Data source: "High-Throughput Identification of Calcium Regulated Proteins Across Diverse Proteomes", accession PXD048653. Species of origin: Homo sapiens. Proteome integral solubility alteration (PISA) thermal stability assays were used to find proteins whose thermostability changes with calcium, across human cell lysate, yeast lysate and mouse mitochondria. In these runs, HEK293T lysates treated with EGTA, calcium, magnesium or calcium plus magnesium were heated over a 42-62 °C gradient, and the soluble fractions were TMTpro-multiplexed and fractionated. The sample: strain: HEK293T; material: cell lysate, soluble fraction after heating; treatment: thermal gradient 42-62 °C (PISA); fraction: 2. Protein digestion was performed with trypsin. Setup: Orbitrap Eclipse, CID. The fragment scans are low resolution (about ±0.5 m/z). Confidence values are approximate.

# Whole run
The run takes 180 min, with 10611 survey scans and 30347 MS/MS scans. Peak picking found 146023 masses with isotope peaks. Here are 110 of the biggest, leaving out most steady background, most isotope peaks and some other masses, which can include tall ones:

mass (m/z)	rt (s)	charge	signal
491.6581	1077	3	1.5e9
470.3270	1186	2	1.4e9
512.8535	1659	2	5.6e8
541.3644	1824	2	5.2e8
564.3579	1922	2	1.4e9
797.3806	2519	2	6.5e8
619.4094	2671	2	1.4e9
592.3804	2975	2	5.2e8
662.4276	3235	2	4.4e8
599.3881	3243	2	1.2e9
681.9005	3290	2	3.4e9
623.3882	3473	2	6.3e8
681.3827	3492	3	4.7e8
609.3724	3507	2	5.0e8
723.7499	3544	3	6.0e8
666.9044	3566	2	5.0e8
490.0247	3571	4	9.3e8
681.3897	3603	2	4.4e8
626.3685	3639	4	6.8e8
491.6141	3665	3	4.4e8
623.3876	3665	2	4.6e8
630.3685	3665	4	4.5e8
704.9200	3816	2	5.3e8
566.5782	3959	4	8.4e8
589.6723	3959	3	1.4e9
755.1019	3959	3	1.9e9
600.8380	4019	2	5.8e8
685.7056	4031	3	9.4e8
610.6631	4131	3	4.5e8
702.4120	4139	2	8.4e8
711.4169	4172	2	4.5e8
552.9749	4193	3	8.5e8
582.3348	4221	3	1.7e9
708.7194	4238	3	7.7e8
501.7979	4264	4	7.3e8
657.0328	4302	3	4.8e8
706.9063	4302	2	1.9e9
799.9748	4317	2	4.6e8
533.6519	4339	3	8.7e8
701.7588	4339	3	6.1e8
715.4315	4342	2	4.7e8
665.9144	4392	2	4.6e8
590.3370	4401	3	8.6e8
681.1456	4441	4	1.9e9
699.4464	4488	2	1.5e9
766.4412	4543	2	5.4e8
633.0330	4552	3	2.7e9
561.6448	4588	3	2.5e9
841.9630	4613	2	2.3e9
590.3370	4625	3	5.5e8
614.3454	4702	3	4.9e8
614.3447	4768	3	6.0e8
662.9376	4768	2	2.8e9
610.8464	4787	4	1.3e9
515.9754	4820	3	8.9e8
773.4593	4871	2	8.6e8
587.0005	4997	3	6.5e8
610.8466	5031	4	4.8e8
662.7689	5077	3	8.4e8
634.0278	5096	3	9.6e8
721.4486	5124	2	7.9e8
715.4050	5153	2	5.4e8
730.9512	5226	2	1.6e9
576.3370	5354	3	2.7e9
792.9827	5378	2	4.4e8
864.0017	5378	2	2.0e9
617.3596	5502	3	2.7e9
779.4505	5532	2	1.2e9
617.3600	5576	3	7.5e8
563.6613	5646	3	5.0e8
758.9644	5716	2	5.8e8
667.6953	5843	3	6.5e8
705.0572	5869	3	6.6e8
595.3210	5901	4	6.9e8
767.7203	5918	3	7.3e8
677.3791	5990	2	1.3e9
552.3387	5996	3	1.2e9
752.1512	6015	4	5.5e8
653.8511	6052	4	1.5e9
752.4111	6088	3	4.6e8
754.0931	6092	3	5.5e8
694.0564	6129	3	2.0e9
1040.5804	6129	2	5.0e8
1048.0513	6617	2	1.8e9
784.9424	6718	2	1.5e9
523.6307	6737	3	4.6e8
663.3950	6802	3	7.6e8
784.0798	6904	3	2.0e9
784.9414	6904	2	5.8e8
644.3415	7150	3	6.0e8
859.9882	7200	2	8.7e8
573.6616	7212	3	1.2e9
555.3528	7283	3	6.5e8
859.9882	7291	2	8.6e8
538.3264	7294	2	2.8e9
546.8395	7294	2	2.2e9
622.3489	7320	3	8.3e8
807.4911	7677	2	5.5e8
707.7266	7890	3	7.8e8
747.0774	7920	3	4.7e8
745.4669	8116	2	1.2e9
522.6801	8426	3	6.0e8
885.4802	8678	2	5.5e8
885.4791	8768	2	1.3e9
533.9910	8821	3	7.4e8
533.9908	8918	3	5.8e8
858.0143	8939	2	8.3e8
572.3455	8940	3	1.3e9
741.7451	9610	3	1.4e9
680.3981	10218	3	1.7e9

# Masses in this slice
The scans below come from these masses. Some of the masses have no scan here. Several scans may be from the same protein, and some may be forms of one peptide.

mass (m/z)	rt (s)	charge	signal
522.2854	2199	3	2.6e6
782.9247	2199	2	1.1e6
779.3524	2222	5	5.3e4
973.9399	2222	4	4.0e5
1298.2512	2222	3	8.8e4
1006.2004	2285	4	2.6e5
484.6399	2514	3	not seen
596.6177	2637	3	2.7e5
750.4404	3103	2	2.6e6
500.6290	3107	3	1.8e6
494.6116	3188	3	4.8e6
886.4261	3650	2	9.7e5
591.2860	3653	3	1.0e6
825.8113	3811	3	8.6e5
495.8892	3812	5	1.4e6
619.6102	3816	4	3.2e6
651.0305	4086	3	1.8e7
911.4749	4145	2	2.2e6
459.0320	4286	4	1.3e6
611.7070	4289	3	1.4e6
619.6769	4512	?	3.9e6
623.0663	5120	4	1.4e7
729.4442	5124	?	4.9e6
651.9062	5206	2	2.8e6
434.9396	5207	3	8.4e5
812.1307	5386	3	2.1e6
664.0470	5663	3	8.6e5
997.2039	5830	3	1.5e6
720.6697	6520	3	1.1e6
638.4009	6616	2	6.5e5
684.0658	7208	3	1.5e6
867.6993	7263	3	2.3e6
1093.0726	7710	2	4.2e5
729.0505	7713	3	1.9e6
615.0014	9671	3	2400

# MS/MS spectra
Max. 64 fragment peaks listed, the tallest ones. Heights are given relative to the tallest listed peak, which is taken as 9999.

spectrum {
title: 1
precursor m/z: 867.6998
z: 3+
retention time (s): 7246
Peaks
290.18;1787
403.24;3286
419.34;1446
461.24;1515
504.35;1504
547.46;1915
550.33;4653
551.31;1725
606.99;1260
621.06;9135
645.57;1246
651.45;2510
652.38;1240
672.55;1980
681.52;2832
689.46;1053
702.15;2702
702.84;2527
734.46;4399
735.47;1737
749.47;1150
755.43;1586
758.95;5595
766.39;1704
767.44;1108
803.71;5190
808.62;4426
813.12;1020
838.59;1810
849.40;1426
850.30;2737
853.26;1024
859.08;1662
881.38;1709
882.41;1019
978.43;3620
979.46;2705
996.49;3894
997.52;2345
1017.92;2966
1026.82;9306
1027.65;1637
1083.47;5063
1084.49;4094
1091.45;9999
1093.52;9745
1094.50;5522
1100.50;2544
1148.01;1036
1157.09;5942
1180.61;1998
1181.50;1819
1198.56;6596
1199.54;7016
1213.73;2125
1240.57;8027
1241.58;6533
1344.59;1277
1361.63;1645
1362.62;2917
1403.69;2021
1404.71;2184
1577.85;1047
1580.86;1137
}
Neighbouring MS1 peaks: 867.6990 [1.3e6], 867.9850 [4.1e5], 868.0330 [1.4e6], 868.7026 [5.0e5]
Peak labels:
- y2, 290.18
- y3, 403.24
- y4, 550.33
- y5, 651.45
- y6, 766.39
- y7, 881.38
- y8, 996.49
- y9, 1083.47
- y10, 1198.56
- y11, 1361.63
- y11²⁺, 681.52
- b1, 419.34
- b3, 734.46
- b4, 849.40
- b5, 978.43
- b6, 1093.52
- b6²⁺, 547.46
- b7, 1240.57
- b8, 1403.69
- b10²⁺, 803.71
- b14²⁺, 1026.82
- y6-NH3, 749.47
- y11-NH3, 1344.59
- y11-H2O²⁺, 672.55
- y4 iso1, 551.31
- y5 iso1, 652.38
- b3 iso1, 735.47
- y7 iso1, 882.41
- y8 iso1, 997.52
- y9 iso1, 1084.49
- b6 iso1, 1094.50
- b7 iso1, 1241.58
- b8 iso1, 1404.71
Call: [+304.2071]-NWEDEDFYDSDDDTFLDR
Confidence in the match: 0.99
Also possible: none
Source protein: Kanadaptin (SLC4A1AP, Q9BWU0)

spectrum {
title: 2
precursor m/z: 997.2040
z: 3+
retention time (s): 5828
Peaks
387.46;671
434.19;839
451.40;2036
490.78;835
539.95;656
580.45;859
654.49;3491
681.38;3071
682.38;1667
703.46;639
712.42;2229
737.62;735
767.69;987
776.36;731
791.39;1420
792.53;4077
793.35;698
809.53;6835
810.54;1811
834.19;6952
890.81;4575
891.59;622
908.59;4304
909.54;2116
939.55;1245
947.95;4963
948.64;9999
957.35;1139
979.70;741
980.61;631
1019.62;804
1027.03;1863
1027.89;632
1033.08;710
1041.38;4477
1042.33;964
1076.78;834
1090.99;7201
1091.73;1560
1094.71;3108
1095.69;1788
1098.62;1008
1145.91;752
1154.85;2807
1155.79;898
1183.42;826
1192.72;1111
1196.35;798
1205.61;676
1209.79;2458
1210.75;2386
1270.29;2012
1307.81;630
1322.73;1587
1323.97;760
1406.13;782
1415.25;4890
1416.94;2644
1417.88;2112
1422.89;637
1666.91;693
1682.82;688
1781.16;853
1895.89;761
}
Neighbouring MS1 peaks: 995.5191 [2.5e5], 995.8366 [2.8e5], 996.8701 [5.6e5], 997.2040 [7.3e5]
Peak labels:
- y1, 451.40
- y2, 580.45
- y3, 681.38
- y4, 809.53
- y5, 908.59
- y6, 1094.71
- y7, 1209.79
- y8, 1322.73
- b1, 737.62
- b3, 979.70
- b3²⁺, 490.78
- b4²⁺, 539.95
- b6, 1307.81
- b6²⁺, 654.49
- b7, 1422.89
- b8²⁺, 776.36
- b9, 1666.91
- b9²⁺, 834.19
- b10²⁺, 890.81
- b11²⁺, 947.95
- b12²⁺, 1041.38
- b13²⁺, 1090.99
- b14²⁺, 1154.85
- b15²⁺, 1205.61
- y4-NH3, 792.53
- b8-H2O²⁺, 767.69
- b15-H2O²⁺, 1196.35
- b5 or y7-NH3, 1192.72
- y3 iso1, 682.38
- y4-NH3 iso1, 793.35
- y4 iso1, 810.54
- y5 iso1, 909.54
- y6 iso1, 1095.69
Call: [+304.2071]-K[+304.2071]ELVNDDEDIDWVQTEK[+304.2071] via the M+1 peak
Confidence in the match: 0.95
Also possible: none
Source protein: Protein kinase C iota type (PRKCI, P41743)

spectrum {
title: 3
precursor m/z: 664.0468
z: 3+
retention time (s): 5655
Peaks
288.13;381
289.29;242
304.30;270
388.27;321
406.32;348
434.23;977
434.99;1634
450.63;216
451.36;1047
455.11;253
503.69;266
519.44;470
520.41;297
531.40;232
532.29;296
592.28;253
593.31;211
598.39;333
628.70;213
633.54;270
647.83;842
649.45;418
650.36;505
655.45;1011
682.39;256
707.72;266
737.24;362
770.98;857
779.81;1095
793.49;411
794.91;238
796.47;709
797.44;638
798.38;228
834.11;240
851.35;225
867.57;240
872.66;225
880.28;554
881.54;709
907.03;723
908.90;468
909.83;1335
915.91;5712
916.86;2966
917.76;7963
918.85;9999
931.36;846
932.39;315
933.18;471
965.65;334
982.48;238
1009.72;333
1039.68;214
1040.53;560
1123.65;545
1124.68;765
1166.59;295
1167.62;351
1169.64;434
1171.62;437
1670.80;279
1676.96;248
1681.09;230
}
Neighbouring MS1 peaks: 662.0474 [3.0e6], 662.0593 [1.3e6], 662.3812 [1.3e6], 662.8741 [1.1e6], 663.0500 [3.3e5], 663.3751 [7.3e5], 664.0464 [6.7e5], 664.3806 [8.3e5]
Peak labels:
- y1, 451.36
- y2²⁺, 304.30
- y4, 867.57
- y5, 982.48
- b1, 406.32
- b2, 519.44
- b3, 682.39
- b4, 796.47
- b7, 1123.65
- y6-H2O²⁺, 532.29
- y1-NH3 or y4²⁺, 434.23
Call: [+304.2071]-TIYNLVDMERK[+304.2071]
Confidence in the match: 0.90
Also possible: none
Source protein: Integrator complex subunit 13 (INTS13, Q9NVM9)

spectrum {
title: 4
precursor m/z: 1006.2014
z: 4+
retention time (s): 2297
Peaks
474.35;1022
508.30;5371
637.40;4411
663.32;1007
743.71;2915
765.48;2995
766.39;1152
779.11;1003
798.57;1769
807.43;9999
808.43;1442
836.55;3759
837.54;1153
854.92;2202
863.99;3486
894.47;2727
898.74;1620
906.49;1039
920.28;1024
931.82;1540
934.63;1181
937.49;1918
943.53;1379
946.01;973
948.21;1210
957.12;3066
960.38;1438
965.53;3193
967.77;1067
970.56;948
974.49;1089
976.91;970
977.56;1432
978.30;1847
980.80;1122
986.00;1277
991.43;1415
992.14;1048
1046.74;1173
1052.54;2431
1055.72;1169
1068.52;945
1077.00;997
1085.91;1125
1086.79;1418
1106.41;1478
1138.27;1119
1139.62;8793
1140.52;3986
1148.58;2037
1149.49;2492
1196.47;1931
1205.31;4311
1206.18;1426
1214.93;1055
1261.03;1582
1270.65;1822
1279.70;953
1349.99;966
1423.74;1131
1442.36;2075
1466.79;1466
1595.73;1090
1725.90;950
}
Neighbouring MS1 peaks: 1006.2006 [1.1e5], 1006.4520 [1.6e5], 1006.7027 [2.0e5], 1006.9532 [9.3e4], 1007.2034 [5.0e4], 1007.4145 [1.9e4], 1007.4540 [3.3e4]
Peak labels:
- y2, 508.30
- y3, 637.40
- y4, 765.48
- y5, 836.55
- y12²⁺, 779.11
- y14²⁺, 863.99
- y16²⁺, 957.12
- y18²⁺, 1085.91
- y19²⁺, 1149.49
- y24²⁺, 1442.36
- b6, 807.43
- b7, 894.47
- b8, 965.53
- b9, 1052.54
- b13, 1466.79
- b14, 1595.73
- b17²⁺, 991.43
- b18²⁺, 1055.72
- b20²⁺, 1148.58
- b21²⁺, 1205.31
- y7-NH3, 977.56
- b18-H2O²⁺, 1046.74
- y6 or a8, 937.49
- b10 or b20-H2O²⁺, 1139.62
- y4 iso1, 766.39
- b6 iso1, 808.43
- y5 iso1, 837.54
Call: [+304.2071]-EGGGDSSASSPTEEEQEQGEIGAC[+57.0215]SDEGTAQEGK[+304.2071]
Confidence in the match: 0.99
Also possible: none
Source protein: MARCKS-related protein (MARCKSL1, P49006)

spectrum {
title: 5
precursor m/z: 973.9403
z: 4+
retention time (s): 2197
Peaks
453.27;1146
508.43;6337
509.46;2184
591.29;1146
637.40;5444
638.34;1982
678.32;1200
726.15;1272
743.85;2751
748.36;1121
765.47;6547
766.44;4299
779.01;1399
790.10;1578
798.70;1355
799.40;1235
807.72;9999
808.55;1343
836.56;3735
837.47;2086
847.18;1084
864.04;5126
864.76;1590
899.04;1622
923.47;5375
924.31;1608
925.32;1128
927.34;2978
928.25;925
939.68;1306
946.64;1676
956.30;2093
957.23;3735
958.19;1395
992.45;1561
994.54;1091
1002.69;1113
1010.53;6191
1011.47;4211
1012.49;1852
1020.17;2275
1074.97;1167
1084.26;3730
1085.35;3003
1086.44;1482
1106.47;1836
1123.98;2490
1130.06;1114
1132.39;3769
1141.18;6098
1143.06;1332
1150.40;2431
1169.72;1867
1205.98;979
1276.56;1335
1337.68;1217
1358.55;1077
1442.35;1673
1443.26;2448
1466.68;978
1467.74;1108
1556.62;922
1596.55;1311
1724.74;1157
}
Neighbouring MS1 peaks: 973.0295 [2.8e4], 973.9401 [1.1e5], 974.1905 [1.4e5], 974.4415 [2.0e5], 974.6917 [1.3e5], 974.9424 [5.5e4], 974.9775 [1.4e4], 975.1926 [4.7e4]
Against scan 4, this peptide measures about 129.04 Da lighter. Shared peaks include that scan's y2, y3, y5, y12²⁺, y14²⁺, y16²⁺ and y24²⁺. Shifted by that mass, divided by the ion's charge: that scan's b6 to 678.32 (b5 here), b9 to 923.47 (b8 here), b13 to 1337.68 (b12 here), b14 to 1466.68 (b13 here), b20²⁺ to 1084.26 (b19²⁺ here).
Peak labels:
- y2, 508.43
- y3, 637.40
- y5, 836.56
- y7, 994.54
- y12²⁺, 779.01
- y13²⁺, 807.72
- y14²⁺, 864.04
- y16²⁺, 957.23
- y24²⁺, 1442.35
- b4, 591.29
- b5, 678.32
- b8, 923.47
- b9, 1010.53
- b12, 1337.68
- b13, 1466.68
- b19²⁺, 1084.26
- y11-H2O, 1467.74
- b9-H2O, 992.45
- y4 or b6, 765.47
- y2 iso1, 509.46
- y3 iso1, 638.34
- y5 iso1, 837.47
- b8 iso1, 924.31
- b9 iso1, 1011.47
Call: [+304.2071]-GGGDSSASSPTEEEQEQGEIGAC[+57.0215]SDEGTAQEGK[+304.2071]
Confidence in the match: 0.99
Also possible: none
Source protein: MARCKS-related protein (MARCKSL1, P49006)

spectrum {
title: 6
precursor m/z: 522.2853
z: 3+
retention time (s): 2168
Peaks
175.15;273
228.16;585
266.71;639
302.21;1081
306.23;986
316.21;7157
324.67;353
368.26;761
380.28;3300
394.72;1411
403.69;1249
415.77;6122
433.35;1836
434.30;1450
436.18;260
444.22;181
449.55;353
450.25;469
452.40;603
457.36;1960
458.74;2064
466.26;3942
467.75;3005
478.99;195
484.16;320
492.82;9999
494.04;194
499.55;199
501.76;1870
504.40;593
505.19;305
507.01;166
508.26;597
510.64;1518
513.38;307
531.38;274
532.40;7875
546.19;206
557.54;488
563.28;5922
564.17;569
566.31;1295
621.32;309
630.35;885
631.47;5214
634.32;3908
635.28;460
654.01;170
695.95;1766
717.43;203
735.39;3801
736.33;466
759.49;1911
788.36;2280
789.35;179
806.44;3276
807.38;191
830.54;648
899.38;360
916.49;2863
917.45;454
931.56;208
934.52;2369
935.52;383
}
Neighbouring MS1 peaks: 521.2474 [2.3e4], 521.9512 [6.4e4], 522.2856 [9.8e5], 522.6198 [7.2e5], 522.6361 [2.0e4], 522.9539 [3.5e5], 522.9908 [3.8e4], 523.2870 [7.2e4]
Peak labels:
- y1, 175.15
- y2, 306.23
- y3, 434.30
- y4, 563.28
- y5, 634.32
- y6, 735.39
- y6²⁺, 368.26
- y7, 806.44
- y7²⁺, 403.69
- y8, 934.52
- y8²⁺, 467.75
- b1, 433.35
- b2, 532.40
- b3, 631.47
- b4, 759.49
- b4²⁺, 380.28
- b5, 830.54
- b5²⁺, 415.77
- b6, 931.56
- b6²⁺, 466.26
- b7²⁺, 501.76
- b8²⁺, 566.31
- b9²⁺, 630.35
- b10²⁺, 695.95
- y6-H2O, 717.43
- y7-H2O²⁺, 394.72
- y8-H2O, 916.49
- y8-H2O²⁺, 458.74
- y9-H2O²⁺, 508.26
- b6-H2O²⁺, 457.36
- b7-H2O²⁺, 492.82
- a2, 504.40
- y4 iso1, 564.17
- y5 iso1, 635.28
- y6 iso1, 736.33
- y7 iso1, 807.38
- y8 iso1, 935.52
Call: [+304.2071]-QVVQATAEQMR
Confidence in the match: 0.99
Also possible: none
Source protein: Ubiquitin-associated protein 2 (UBAP2, Q5T6F2)

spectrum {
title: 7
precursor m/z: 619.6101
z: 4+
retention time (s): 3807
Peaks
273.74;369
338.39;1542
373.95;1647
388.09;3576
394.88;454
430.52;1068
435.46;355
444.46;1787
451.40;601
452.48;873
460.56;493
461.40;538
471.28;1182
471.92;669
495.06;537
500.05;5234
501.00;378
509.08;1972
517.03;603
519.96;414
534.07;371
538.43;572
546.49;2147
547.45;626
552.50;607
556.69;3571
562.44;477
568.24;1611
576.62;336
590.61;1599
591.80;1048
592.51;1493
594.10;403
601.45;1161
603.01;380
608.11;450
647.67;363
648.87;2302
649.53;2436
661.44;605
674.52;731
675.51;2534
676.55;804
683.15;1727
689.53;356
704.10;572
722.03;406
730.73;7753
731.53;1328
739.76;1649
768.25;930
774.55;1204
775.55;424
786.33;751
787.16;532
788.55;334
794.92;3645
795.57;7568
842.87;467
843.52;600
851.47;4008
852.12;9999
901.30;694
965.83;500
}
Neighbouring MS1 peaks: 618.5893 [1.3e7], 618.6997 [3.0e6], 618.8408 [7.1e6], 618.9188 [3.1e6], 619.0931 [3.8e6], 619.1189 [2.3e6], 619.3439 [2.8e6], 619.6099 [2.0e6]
Peak labels:
- y3, 452.48
- y5²⁺, 471.28
- y6²⁺, 500.05
- y7²⁺, 556.69
- y9²⁺, 648.87
- y10²⁺, 730.73
- y11²⁺, 794.92
- y12²⁺, 851.47
- y12³⁺, 568.24
- y13²⁺, 901.30
- y13³⁺, 601.45
- y14²⁺, 965.83
- b2, 546.49
- b3, 675.51
- b3²⁺, 338.39
- b4, 774.55
- b4²⁺, 388.09
- b5²⁺, 444.46
- b6²⁺, 509.08
- b7²⁺, 590.61
- b9²⁺, 683.15
- b10²⁺, 739.76
- b11²⁺, 768.25
- b2 iso1, 547.45
- b3 iso1, 676.55
- b4 iso1, 775.55
Call: LK[+304.2071]EVLEYNAIGGK[+304.2071]YNR
Confidence in the match: 0.99
Also possible: none
Source protein: Farnesyl pyrophosphate synthase (FDPS, P14324)

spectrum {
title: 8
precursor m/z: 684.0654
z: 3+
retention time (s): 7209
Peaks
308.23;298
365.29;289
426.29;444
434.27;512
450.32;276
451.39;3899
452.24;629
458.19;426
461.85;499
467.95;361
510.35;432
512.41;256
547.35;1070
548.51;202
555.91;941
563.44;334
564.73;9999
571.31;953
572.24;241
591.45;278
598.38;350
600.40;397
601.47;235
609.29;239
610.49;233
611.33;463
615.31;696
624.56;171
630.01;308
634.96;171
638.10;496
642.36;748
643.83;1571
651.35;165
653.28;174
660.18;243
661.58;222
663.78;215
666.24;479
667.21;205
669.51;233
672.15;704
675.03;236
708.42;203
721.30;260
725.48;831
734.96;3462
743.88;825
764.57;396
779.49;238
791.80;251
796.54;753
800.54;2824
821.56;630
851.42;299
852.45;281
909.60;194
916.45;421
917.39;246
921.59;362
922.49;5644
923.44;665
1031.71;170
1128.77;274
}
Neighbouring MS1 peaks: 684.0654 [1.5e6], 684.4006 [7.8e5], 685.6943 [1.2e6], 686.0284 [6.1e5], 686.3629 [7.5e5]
Peak labels:
- y1, 451.39
- y4, 764.57
- y5, 821.56
- y7, 1031.71
- y8, 1128.77
- y9²⁺, 600.40
- b5, 851.42
- b6, 922.49
- b10²⁺, 643.83
- b12²⁺, 743.88
- b13²⁺, 800.54
- y2-NH3, 547.35
- y8-H2O²⁺, 555.91
- b12-H2O²⁺, 734.96
- y8²⁺ or y2, 564.73
- y1 iso1, 452.24
- y2-NH3 iso1, 548.51
- b6 iso1, 923.44
Call: [+304.2071]-ASMQEAPPLGSLLK[+304.2071]
Confidence in the match: 0.99
Also possible: none
Source protein: Microtubule-associated serine/threonine-protein kinase 4 (MAST4, O15021)

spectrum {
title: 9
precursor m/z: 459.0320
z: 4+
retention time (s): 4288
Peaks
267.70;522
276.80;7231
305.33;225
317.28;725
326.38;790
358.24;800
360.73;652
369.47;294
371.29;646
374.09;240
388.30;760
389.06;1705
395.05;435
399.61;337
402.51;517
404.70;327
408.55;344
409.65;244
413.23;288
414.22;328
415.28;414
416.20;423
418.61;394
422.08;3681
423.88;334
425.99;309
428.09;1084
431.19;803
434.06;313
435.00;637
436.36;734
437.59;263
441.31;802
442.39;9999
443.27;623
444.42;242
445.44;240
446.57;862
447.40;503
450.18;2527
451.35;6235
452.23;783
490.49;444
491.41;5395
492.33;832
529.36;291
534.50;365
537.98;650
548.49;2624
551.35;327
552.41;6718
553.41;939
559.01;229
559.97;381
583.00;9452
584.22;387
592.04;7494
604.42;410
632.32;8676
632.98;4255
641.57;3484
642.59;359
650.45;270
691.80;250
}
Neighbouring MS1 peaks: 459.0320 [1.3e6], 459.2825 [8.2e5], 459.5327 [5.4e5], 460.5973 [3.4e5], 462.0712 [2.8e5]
Peak labels:
- y1, 451.35
- y2, 552.41
- y2²⁺, 276.80
- b2, 491.41
- b3, 604.42
- b8²⁺, 548.49
- b9²⁺, 592.04
- b10²⁺, 641.57
- b9-H2O²⁺, 583.00
- y1 iso1, 452.23
- b2 iso1, 492.33
- y2 iso1, 553.41
Call: [+304.2071]-ADLHGAIISVTK[+304.2071]
Confidence in the match: 0.99
Also possible: none
Source protein: Ribonuclease P protein subunit p29 (POP4, O95707)

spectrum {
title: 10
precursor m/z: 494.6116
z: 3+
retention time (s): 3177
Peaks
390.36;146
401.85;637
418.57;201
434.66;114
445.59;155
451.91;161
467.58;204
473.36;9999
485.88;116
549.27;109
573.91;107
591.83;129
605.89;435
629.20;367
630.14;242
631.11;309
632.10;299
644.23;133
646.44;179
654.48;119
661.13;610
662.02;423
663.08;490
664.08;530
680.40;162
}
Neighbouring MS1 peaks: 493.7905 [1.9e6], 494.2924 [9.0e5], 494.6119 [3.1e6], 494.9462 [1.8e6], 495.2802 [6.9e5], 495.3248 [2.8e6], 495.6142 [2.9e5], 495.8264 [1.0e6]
Peak labels:
- y6²⁺, 401.85
- b7²⁺, 605.89
Call: [+304.2071]-IM[+15.9949]DRFNLPR
Confidence in the match: 0.90
Also possible: none
Source protein: ATP-dependent RNA helicase DHX15 (DHX15, O43143)

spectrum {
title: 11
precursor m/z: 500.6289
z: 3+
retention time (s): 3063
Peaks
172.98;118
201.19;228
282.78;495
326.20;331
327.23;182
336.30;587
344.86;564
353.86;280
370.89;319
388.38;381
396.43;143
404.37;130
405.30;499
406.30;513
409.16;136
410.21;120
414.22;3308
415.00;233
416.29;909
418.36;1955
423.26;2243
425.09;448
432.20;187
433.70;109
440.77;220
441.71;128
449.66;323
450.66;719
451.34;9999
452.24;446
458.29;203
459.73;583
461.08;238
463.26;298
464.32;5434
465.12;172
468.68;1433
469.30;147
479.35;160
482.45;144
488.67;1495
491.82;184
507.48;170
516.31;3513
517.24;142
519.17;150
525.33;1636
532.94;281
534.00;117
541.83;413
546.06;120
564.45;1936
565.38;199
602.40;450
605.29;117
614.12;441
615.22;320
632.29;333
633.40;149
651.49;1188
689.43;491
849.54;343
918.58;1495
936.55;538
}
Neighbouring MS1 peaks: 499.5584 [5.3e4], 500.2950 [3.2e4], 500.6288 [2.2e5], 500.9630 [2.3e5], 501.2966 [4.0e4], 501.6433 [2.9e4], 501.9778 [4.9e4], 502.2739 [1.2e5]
Peak labels:
- y1, 451.34
- y2, 564.45
- y2²⁺, 282.78
- y3, 651.49
- y4²⁺, 406.30
- y7²⁺, 541.83
- b1, 418.36
- b3, 602.40
- b4, 689.43
- b5, 849.54
- b6, 936.55
- b6²⁺, 468.68
- b7²⁺, 525.33
- b4-H2O²⁺, 336.30
- b5-H2O²⁺, 416.29
- b6-H2O, 918.58
- b6-H2O²⁺, 459.73
- b7-H2O²⁺, 516.31
- y1 iso1, 452.24
- y2 iso1, 565.38
Call: [+304.2071]-IPSSC[+57.0215]SLK[+304.2071]
Confidence in the match: 0.99
Also possible: none
Source protein: Mothers against decapentaplegic homolog 5 (SMAD5, Q99717)

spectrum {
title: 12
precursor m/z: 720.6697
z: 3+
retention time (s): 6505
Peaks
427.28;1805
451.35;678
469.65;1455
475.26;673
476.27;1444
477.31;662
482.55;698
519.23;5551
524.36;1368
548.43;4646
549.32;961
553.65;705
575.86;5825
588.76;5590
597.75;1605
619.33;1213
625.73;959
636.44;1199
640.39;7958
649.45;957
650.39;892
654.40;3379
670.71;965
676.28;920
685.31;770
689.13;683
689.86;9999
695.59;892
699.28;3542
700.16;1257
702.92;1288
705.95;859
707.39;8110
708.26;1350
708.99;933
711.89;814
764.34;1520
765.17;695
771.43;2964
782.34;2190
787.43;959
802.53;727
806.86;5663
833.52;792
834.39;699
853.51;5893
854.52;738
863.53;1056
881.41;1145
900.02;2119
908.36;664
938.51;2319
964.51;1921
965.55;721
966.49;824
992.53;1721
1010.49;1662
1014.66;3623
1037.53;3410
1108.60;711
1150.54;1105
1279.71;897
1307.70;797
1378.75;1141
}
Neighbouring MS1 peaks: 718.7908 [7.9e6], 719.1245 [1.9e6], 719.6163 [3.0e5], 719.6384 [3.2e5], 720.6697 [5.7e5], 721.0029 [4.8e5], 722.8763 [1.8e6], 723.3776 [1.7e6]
Peak labels: no ion series assigned
Call: unidentified

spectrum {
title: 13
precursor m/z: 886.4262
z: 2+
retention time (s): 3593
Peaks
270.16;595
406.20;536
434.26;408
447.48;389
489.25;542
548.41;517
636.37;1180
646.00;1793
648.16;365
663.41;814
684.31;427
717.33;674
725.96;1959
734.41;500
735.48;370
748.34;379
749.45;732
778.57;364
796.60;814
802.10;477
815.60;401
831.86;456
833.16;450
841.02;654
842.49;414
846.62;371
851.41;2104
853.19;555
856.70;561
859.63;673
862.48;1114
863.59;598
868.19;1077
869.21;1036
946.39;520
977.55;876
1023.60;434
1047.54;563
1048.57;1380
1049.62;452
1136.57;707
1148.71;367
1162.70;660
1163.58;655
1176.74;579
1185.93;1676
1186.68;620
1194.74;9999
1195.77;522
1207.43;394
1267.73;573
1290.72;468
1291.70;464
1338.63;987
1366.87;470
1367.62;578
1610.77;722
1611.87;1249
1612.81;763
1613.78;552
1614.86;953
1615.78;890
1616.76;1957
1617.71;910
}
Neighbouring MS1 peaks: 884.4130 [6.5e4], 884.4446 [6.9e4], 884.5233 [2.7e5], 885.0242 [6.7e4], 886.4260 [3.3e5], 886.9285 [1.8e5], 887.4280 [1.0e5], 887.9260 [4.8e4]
Peak labels:
- y5, 648.16
- y8, 1023.60
- y9, 1136.57
- y10, 1267.73
- y11, 1338.63
- b1, 434.26
- b3, 636.37
- b4, 749.45
- b9, 1366.87
- y6-H2O, 717.33
- b5-H2O, 859.63
Call: [+304.2071]-EAMIQC[+57.0215]SLEAC[+57.0215]R
Confidence in the match: 0.90
Also possible: none
Source protein: Kanadaptin (SLC4A1AP, Q9BWU0)

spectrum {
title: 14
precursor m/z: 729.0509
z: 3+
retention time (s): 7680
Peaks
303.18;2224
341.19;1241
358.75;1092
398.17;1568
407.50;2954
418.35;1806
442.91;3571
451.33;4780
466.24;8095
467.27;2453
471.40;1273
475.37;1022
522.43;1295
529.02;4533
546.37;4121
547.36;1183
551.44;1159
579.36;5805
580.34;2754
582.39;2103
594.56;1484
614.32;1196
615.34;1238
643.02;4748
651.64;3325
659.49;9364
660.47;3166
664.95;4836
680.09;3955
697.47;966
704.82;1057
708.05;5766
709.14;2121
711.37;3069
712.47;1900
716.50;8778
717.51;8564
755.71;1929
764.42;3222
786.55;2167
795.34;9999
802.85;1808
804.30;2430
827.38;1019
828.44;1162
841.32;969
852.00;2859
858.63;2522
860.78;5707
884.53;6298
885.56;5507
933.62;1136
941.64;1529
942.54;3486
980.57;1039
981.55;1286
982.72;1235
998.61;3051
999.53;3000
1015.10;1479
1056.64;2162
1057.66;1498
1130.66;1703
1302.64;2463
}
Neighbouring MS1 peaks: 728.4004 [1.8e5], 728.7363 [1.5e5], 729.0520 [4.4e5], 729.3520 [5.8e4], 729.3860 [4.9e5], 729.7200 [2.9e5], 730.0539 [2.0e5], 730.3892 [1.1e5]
Peak labels:
- y2, 303.18
- y3, 466.24
- y4, 579.36
- y6, 827.38
- y7, 884.53
- y8, 998.61
- b1, 418.35
- b2, 475.37
- b3, 546.37
- b4, 659.49
- b5, 716.50
- b8, 941.64
- b9, 1056.64
- b9²⁺, 529.02
- b10²⁺, 594.56
- b12²⁺, 680.09
- b15²⁺, 860.78
- y8-H2O, 980.57
- y8-NH3, 981.55
- y7²⁺ or b7²⁺, 442.91
- b11²⁺ or y11²⁺, 651.64
- y3 iso1, 467.27
- b3 iso1, 547.36
- y4 iso1, 580.34
- b4 iso1, 660.47
- b9 iso1, 1057.66
Call: [+304.2071]-LGALGPAGDMNGTFLYQR
Confidence in the match: 0.99
Also possible: none
Source protein: NHS-like protein 1 (NHSL1, Q5SYE7)

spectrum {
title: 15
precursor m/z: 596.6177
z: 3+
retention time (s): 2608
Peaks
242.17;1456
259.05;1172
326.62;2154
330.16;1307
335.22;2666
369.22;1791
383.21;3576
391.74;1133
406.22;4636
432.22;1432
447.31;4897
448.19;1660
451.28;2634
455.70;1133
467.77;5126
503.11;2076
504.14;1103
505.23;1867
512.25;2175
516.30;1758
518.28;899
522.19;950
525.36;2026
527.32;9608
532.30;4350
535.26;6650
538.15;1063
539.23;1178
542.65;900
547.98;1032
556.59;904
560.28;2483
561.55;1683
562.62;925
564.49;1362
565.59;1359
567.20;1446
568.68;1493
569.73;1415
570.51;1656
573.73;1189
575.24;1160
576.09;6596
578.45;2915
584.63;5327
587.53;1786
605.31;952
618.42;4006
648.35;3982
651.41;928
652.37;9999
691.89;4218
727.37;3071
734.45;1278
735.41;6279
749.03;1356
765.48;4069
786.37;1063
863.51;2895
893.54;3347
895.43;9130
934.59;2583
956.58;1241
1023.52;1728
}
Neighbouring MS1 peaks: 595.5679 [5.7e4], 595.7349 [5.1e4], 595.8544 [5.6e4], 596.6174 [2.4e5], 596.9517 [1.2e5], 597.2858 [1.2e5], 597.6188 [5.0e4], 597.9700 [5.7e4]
Compared with scan 13, the neutral mass is about 15.99 Da heavier. The peaks in common include scan 13's y5 and y8. Moved by the same mass: scan 13's b3 to 652.37, b4 to 765.48.
Peak labels:
- y2, 335.22
- y3, 406.22
- y4, 535.26
- y5, 648.35
- y6, 735.41
- y7, 895.43
- y8, 1023.52
- y8²⁺, 512.25
- b3, 652.37
- b4, 765.48
- b5, 893.54
- b6²⁺, 527.32
- b9²⁺, 691.89
- b10²⁺, 727.37
- b8-H2O²⁺, 618.42
- y4-NH3 or b6-H2O²⁺, 518.28
Call: [+304.2071]-EAM[+15.9949]IQC[+57.0215]SLEAC[+57.0215]R
Confidence in the match: 0.99
Also possible: none
Source protein: Kanadaptin (SLC4A1AP, Q9BWU0)

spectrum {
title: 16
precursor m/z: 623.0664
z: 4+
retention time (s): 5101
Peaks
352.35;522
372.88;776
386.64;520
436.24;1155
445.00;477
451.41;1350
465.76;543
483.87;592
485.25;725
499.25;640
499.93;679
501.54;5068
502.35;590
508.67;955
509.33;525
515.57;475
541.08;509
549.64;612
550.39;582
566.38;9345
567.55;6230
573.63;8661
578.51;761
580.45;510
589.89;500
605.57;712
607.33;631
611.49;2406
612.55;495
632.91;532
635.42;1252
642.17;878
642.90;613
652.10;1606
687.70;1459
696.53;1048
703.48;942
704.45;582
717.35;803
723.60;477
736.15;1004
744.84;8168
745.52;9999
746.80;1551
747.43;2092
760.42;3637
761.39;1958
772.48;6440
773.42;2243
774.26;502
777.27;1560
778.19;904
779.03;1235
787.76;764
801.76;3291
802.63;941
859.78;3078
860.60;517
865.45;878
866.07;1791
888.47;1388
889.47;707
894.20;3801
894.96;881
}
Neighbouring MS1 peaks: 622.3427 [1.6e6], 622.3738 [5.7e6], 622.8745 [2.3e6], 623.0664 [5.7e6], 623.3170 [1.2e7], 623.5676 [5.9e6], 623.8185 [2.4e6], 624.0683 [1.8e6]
Peak labels:
- y4, 566.38
- y5, 703.48
- y6, 760.42
- y7, 888.47
- y8²⁺, 501.54
- y12²⁺, 696.53
- y13²⁺, 746.80
- y15²⁺, 859.78
- y15³⁺, 573.63
- b3, 635.42
- b4, 772.48
- b9²⁺, 652.10
- b11²⁺, 744.84
- b12²⁺, 801.76
- b13²⁺, 865.45
- b14²⁺, 894.20
- b11-H2O²⁺, 736.15
- a3, 607.33
- y6 iso1, 761.39
- b4 iso1, 773.42
- y7 iso1, 889.47
Call: [+304.2071]-LGC[+57.0215]HPQTGFADIQGHPFFR
Confidence in the match: 0.99
Also possible: none
Source protein: Protein kinase C iota type (PRKCI, P41743)

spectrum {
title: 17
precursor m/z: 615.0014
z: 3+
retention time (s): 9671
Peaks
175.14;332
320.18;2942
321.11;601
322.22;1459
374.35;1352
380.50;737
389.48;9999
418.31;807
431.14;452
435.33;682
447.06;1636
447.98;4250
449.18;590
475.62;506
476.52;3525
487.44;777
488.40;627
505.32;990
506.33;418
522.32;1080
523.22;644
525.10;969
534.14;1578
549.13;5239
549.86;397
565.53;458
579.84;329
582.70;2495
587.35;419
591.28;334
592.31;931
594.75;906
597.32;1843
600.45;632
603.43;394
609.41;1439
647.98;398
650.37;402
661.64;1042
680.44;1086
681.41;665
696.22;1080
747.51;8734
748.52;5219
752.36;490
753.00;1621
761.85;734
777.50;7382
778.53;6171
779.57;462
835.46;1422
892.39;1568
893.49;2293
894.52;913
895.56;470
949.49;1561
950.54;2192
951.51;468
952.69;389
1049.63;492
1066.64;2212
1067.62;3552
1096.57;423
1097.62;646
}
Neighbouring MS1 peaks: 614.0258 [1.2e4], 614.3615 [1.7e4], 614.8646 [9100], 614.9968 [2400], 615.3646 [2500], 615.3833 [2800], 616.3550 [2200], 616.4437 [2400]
Peak labels:
- y1, 175.14
- y2, 322.22
- y3, 435.33
- y4, 522.32
- y5, 609.41
- y6, 680.44
- y7, 777.50
- y7²⁺, 389.48
- y8, 892.39
- y8²⁺, 447.06
- y9, 949.49
- y10, 1096.57
- y10²⁺, 549.13
- b1, 418.31
- b4, 747.51
- b4²⁺, 374.35
- b5²⁺, 447.98
- b6²⁺, 476.52
- b7, 1066.64
- b7²⁺, 534.14
- b8²⁺, 582.70
- b10²⁺, 661.64
- y5-H2O, 591.28
- y5-NH3, 592.31
- b2-H2O, 487.44
- b3-H2O, 600.45
- b7-H2O²⁺, 525.10
- b2 or y4-NH3, 505.32
- b4 iso1, 748.52
Call: [+304.2071]-LSLEFGDPASSLFR
Confidence in the match: 0.99
Also possible: none
Source protein: 2',5'-phosphodiesterase 12 (PDE12, Q6L8Q7)

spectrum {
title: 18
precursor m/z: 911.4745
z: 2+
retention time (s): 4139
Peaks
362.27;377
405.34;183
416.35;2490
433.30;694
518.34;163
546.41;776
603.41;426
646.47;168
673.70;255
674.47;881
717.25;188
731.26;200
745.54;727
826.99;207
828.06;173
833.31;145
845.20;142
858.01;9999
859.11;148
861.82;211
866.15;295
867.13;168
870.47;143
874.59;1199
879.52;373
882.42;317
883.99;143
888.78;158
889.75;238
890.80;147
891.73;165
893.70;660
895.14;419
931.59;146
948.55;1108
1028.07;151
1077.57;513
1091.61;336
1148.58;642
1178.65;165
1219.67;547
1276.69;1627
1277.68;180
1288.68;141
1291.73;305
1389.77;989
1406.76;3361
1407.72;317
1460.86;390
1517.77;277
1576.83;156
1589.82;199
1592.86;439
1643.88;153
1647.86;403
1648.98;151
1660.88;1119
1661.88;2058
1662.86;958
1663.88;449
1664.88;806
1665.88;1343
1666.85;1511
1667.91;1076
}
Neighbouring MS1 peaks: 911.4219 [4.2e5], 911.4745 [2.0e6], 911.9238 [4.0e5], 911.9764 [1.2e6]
Peak labels:
- y4, 416.35
- y9, 948.55
- y10, 1077.57
- y11, 1148.58
- y12, 1219.67
- y13, 1276.69
- y14, 1389.77
- y15, 1460.86
- b1, 362.27
- b2, 433.30
- b3, 546.41
- b4, 603.41
- b5, 674.47
- b6, 745.54
- b7, 874.59
- b9, 1091.61
- b10, 1178.65
- b11, 1291.73
- b12, 1406.76
- b14, 1576.83
- b15, 1647.86
- a2, 405.34
- y13 iso1, 1277.68
- b12 iso1, 1407.72
- b15 iso1, 1648.98
Call: [+304.2071]-GALGAAEGC[+57.0215]SLDGLAR
Confidence in the match: 0.99
Also possible: none
Source protein: NHS-like protein 1 (NHSL1, Q5SYE7)

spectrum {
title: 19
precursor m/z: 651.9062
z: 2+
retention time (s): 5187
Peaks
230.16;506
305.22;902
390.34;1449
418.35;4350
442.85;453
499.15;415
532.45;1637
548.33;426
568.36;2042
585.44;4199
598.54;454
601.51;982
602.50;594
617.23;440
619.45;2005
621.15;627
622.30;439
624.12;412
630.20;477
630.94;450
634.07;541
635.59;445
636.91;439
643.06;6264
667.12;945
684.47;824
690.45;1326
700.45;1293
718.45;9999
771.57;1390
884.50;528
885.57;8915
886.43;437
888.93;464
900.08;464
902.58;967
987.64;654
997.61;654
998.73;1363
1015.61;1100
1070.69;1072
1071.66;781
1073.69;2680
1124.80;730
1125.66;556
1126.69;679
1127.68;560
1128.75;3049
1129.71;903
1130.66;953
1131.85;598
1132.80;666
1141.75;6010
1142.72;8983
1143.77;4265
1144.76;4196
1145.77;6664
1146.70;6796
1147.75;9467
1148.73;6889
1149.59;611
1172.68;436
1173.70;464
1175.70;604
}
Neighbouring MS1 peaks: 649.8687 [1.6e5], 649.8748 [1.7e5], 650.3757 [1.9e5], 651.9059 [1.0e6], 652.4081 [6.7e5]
Peak labels:
- y5, 585.44
- y6, 684.47
- y7, 771.57
- y8, 885.57
- b1, 418.35
- b2, 532.45
- b3, 619.45
- b4, 718.45
- b6, 902.58
- b7, 1015.61
- b8, 1128.75
- y5-NH3, 568.36
- b3-H2O, 601.51
- b4-H2O, 700.45
- b6-H2O, 884.50
- b7-H2O, 997.61
- b7-NH3, 998.73
- a1, 390.34
- a4, 690.45
- a7, 987.64
- precursor-H2O²⁺, 643.06
- y8 iso1, 886.43
- b8 iso1, 1129.71
Call: [+304.2071]-LNSVPSILR
Confidence in the match: 0.99
Also possible: none
Source protein: Serine/threonine-protein phosphatase 4 regulatory subunit 3B (PPP4R3B, Q5MIZ7)

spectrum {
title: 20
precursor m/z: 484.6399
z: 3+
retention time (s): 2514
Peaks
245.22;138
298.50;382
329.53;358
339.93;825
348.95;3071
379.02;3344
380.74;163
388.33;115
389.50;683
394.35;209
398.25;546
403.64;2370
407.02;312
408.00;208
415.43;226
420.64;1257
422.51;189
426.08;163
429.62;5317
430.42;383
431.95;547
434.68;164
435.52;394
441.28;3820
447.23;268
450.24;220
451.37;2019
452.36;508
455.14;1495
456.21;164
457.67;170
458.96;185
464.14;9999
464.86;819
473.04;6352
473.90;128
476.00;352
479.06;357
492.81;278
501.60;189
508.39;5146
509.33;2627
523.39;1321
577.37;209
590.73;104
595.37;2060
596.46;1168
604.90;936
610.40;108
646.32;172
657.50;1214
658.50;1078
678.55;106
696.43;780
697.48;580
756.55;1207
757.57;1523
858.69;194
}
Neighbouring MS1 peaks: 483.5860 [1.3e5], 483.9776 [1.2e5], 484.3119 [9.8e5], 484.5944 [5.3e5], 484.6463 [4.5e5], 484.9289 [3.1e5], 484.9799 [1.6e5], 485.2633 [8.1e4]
Peak labels:
- y1, 451.37
- y2, 508.39
- y3, 595.37
- y4, 696.43
- y4²⁺, 348.95
- y5²⁺, 398.25
- y6²⁺, 455.14
- b2, 447.23
- b4, 657.50
- b5, 756.55
- b5²⁺, 379.02
- b6²⁺, 429.62
- b7²⁺, 473.04
- y3-H2O, 577.37
- y4-H2O²⁺, 339.93
- b7-H2O²⁺, 464.14
- y1 iso1, 452.36
Call: [+304.2071]-AAPLVTSGK[+304.2071]
Confidence in the match: 0.99
Also possible: none
Source protein: Ubiquitin-associated protein 2 (UBAP2, Q5T6F2)

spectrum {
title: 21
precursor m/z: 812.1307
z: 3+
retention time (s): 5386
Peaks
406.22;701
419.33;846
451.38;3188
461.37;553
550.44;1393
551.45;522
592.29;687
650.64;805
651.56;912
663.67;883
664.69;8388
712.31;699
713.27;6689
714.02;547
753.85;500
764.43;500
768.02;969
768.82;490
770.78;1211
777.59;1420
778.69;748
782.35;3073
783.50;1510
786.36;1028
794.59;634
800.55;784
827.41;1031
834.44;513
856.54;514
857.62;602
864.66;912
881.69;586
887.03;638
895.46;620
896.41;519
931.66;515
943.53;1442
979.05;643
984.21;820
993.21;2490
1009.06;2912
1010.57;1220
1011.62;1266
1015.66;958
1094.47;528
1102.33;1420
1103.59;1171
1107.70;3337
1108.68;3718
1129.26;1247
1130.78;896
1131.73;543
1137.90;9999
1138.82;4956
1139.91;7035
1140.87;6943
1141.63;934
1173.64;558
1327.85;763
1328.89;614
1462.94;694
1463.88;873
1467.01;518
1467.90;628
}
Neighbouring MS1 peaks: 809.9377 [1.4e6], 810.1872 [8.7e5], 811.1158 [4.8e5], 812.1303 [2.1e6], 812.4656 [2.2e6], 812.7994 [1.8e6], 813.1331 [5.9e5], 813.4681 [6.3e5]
Peak labels:
- y1, 451.38
- y2, 550.44
- y4, 881.69
- y5, 1010.57
- y6, 1107.70
- y7²⁺, 770.78
- y8²⁺, 827.41
- b1, 406.22
- b4, 782.35
- b5, 895.46
- b6, 1327.85
- b6²⁺, 664.69
- b7²⁺, 713.27
- b8²⁺, 777.59
- b4-H2O, 764.43
- y2 iso1, 551.45
- b4 iso1, 783.50
- b6 iso1, 1328.89
Call: [+304.2071]-TC[+57.0215]TDIK[+304.2071]PEW[+31.9898]LVK[+304.2071]
Confidence in the match: 0.90
Also possible: none
Source protein: ATP-dependent RNA helicase DHX15 (DHX15, O43143)

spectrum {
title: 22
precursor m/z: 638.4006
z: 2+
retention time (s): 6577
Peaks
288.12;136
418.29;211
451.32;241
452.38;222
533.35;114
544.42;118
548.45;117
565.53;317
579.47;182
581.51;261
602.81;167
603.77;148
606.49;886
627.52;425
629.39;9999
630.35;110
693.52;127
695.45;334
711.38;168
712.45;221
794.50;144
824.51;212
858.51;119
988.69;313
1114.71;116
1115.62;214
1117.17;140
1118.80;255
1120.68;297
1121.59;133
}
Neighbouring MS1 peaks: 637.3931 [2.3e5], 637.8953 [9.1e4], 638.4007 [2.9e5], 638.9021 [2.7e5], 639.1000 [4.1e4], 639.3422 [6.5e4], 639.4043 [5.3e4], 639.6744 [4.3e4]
Peak labels:
- b1, 418.29
- b7, 988.69
- precursor-H2O²⁺, 629.39
Call: [+304.2071]-LDLAAVTLR
Confidence in the match: 0.30
Also possible: none
Source protein: Endosomal transmembrane epsin interactor 1 (ENTREP1, Q15884), if the peptide is right

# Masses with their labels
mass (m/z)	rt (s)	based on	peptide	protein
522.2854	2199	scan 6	[+304.2071]-QVVQATAEQMR	UBAP2
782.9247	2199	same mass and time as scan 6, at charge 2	[+304.2071]-QVVQATAEQMR	UBAP2
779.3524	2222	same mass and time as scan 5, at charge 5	[+304.2071]-GGGDSSASSPTEEEQEQGEIGAC[+57.0215]SDEGTAQEGK[+304.2071]	MARCKSL1
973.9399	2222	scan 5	[+304.2071]-GGGDSSASSPTEEEQEQGEIGAC[+57.0215]SDEGTAQEGK[+304.2071]	MARCKSL1
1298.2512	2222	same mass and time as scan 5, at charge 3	[+304.2071]-GGGDSSASSPTEEEQEQGEIGAC[+57.0215]SDEGTAQEGK[+304.2071]	MARCKSL1
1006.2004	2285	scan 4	[+304.2071]-EGGGDSSASSPTEEEQEQGEIGAC[+57.0215]SDEGTAQEGK[+304.2071]	MARCKSL1
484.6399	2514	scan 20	[+304.2071]-AAPLVTSGK[+304.2071]	UBAP2
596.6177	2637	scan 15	[+304.2071]-EAM[+15.9949]IQC[+57.0215]SLEAC[+57.0215]R	SLC4A1AP
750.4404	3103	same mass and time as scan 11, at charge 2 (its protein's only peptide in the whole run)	[+304.2071]-IPSSC[+57.0215]SLK[+304.2071]	SMAD5 (rests on one peptide)
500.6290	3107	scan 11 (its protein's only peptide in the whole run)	[+304.2071]-IPSSC[+57.0215]SLK[+304.2071]	SMAD5 (rests on one peptide)
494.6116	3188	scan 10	[+304.2071]-IM[+15.9949]DRFNLPR	DHX15
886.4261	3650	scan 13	[+304.2071]-EAMIQC[+57.0215]SLEAC[+57.0215]R	SLC4A1AP
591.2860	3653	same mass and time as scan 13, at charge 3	[+304.2071]-EAMIQC[+57.0215]SLEAC[+57.0215]R	SLC4A1AP
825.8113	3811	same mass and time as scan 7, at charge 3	LK[+304.2071]EVLEYNAIGGK[+304.2071]YNR	FDPS
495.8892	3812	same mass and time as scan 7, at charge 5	LK[+304.2071]EVLEYNAIGGK[+304.2071]YNR	FDPS
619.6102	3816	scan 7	LK[+304.2071]EVLEYNAIGGK[+304.2071]YNR	FDPS
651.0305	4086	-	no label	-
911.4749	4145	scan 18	[+304.2071]-GALGAAEGC[+57.0215]SLDGLAR	NHSL1
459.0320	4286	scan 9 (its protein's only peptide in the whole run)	[+304.2071]-ADLHGAIISVTK[+304.2071]	POP4 (rests on one peptide)
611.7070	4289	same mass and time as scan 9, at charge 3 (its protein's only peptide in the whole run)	[+304.2071]-ADLHGAIISVTK[+304.2071]	POP4 (rests on one peptide)
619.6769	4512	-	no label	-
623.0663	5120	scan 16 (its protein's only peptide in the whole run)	[+304.2071]-LGC[+57.0215]HPQTGFADIQGHPFFR	PRKCI (rests on one peptide)
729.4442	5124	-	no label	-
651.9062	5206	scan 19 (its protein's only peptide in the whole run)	[+304.2071]-LNSVPSILR	PPP4R3B (rests on one peptide)
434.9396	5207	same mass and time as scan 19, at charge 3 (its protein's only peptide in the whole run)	[+304.2071]-LNSVPSILR	PPP4R3B (rests on one peptide)
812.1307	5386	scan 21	[+304.2071]-TC[+57.0215]TDIK[+304.2071]PEW[+31.9898]LVK[+304.2071]	DHX15
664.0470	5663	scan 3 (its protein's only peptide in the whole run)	[+304.2071]-TIYNLVDMERK[+304.2071]	INTS13 (rests on one peptide)
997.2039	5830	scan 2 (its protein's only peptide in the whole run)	[+304.2071]-K[+304.2071]ELVNDDEDIDWVQTEK[+304.2071] via the M+1 peak	PRKCI (rests on one peptide)
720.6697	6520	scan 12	no label	-
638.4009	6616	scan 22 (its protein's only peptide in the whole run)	[+304.2071]-LDLAAVTLR (only a guess)	ENTREP1, if the peptide is right (rests on one peptide)
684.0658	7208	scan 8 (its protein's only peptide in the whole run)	[+304.2071]-ASMQEAPPLGSLLK[+304.2071]	MAST4 (rests on one peptide)
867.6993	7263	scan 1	[+304.2071]-NWEDEDFYDSDDDTFLDR	SLC4A1AP
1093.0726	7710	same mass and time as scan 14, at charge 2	[+304.2071]-LGALGPAGDMNGTFLYQR	NHSL1
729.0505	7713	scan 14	[+304.2071]-LGALGPAGDMNGTFLYQR	NHSL1
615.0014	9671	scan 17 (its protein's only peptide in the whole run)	[+304.2071]-LSLEFGDPASSLFR	PDE12 (rests on one peptide)

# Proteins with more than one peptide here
- Scans 1, 13 and 15: 2 peptides of Kanadaptin (SLC4A1AP, Q9BWU0). These scans cover residues 371-382 and 403-420 of its 742 residues.
- Scans 2 and 16: 2 peptides of Protein kinase C iota type (PRKCI, P41743). These scans cover residues 287-303 and 505-523 of its 596 residues.
- Scans 4 and 5: 2 peptides of MARCKS-related protein (MARCKSL1, P49006). These scans cover residues 111-144 of its 195 residues.
- Scans 6 and 20: 2 peptides of Ubiquitin-associated protein 2 (UBAP2, Q5T6F2). These scans cover residues 30-40 and 784-792 of its 1119 residues.
- Scans 10 and 21: 2 peptides of ATP-dependent RNA helicase DHX15 (DHX15, O43143). These scans cover residues 667-675 and 749-760 of its 795 residues.
- Scans 14 and 18: 2 peptides of NHS-like protein 1 (NHSL1, Q5SYE7). These scans cover residues 345-362 and 1546-1561 of its 1610 residues.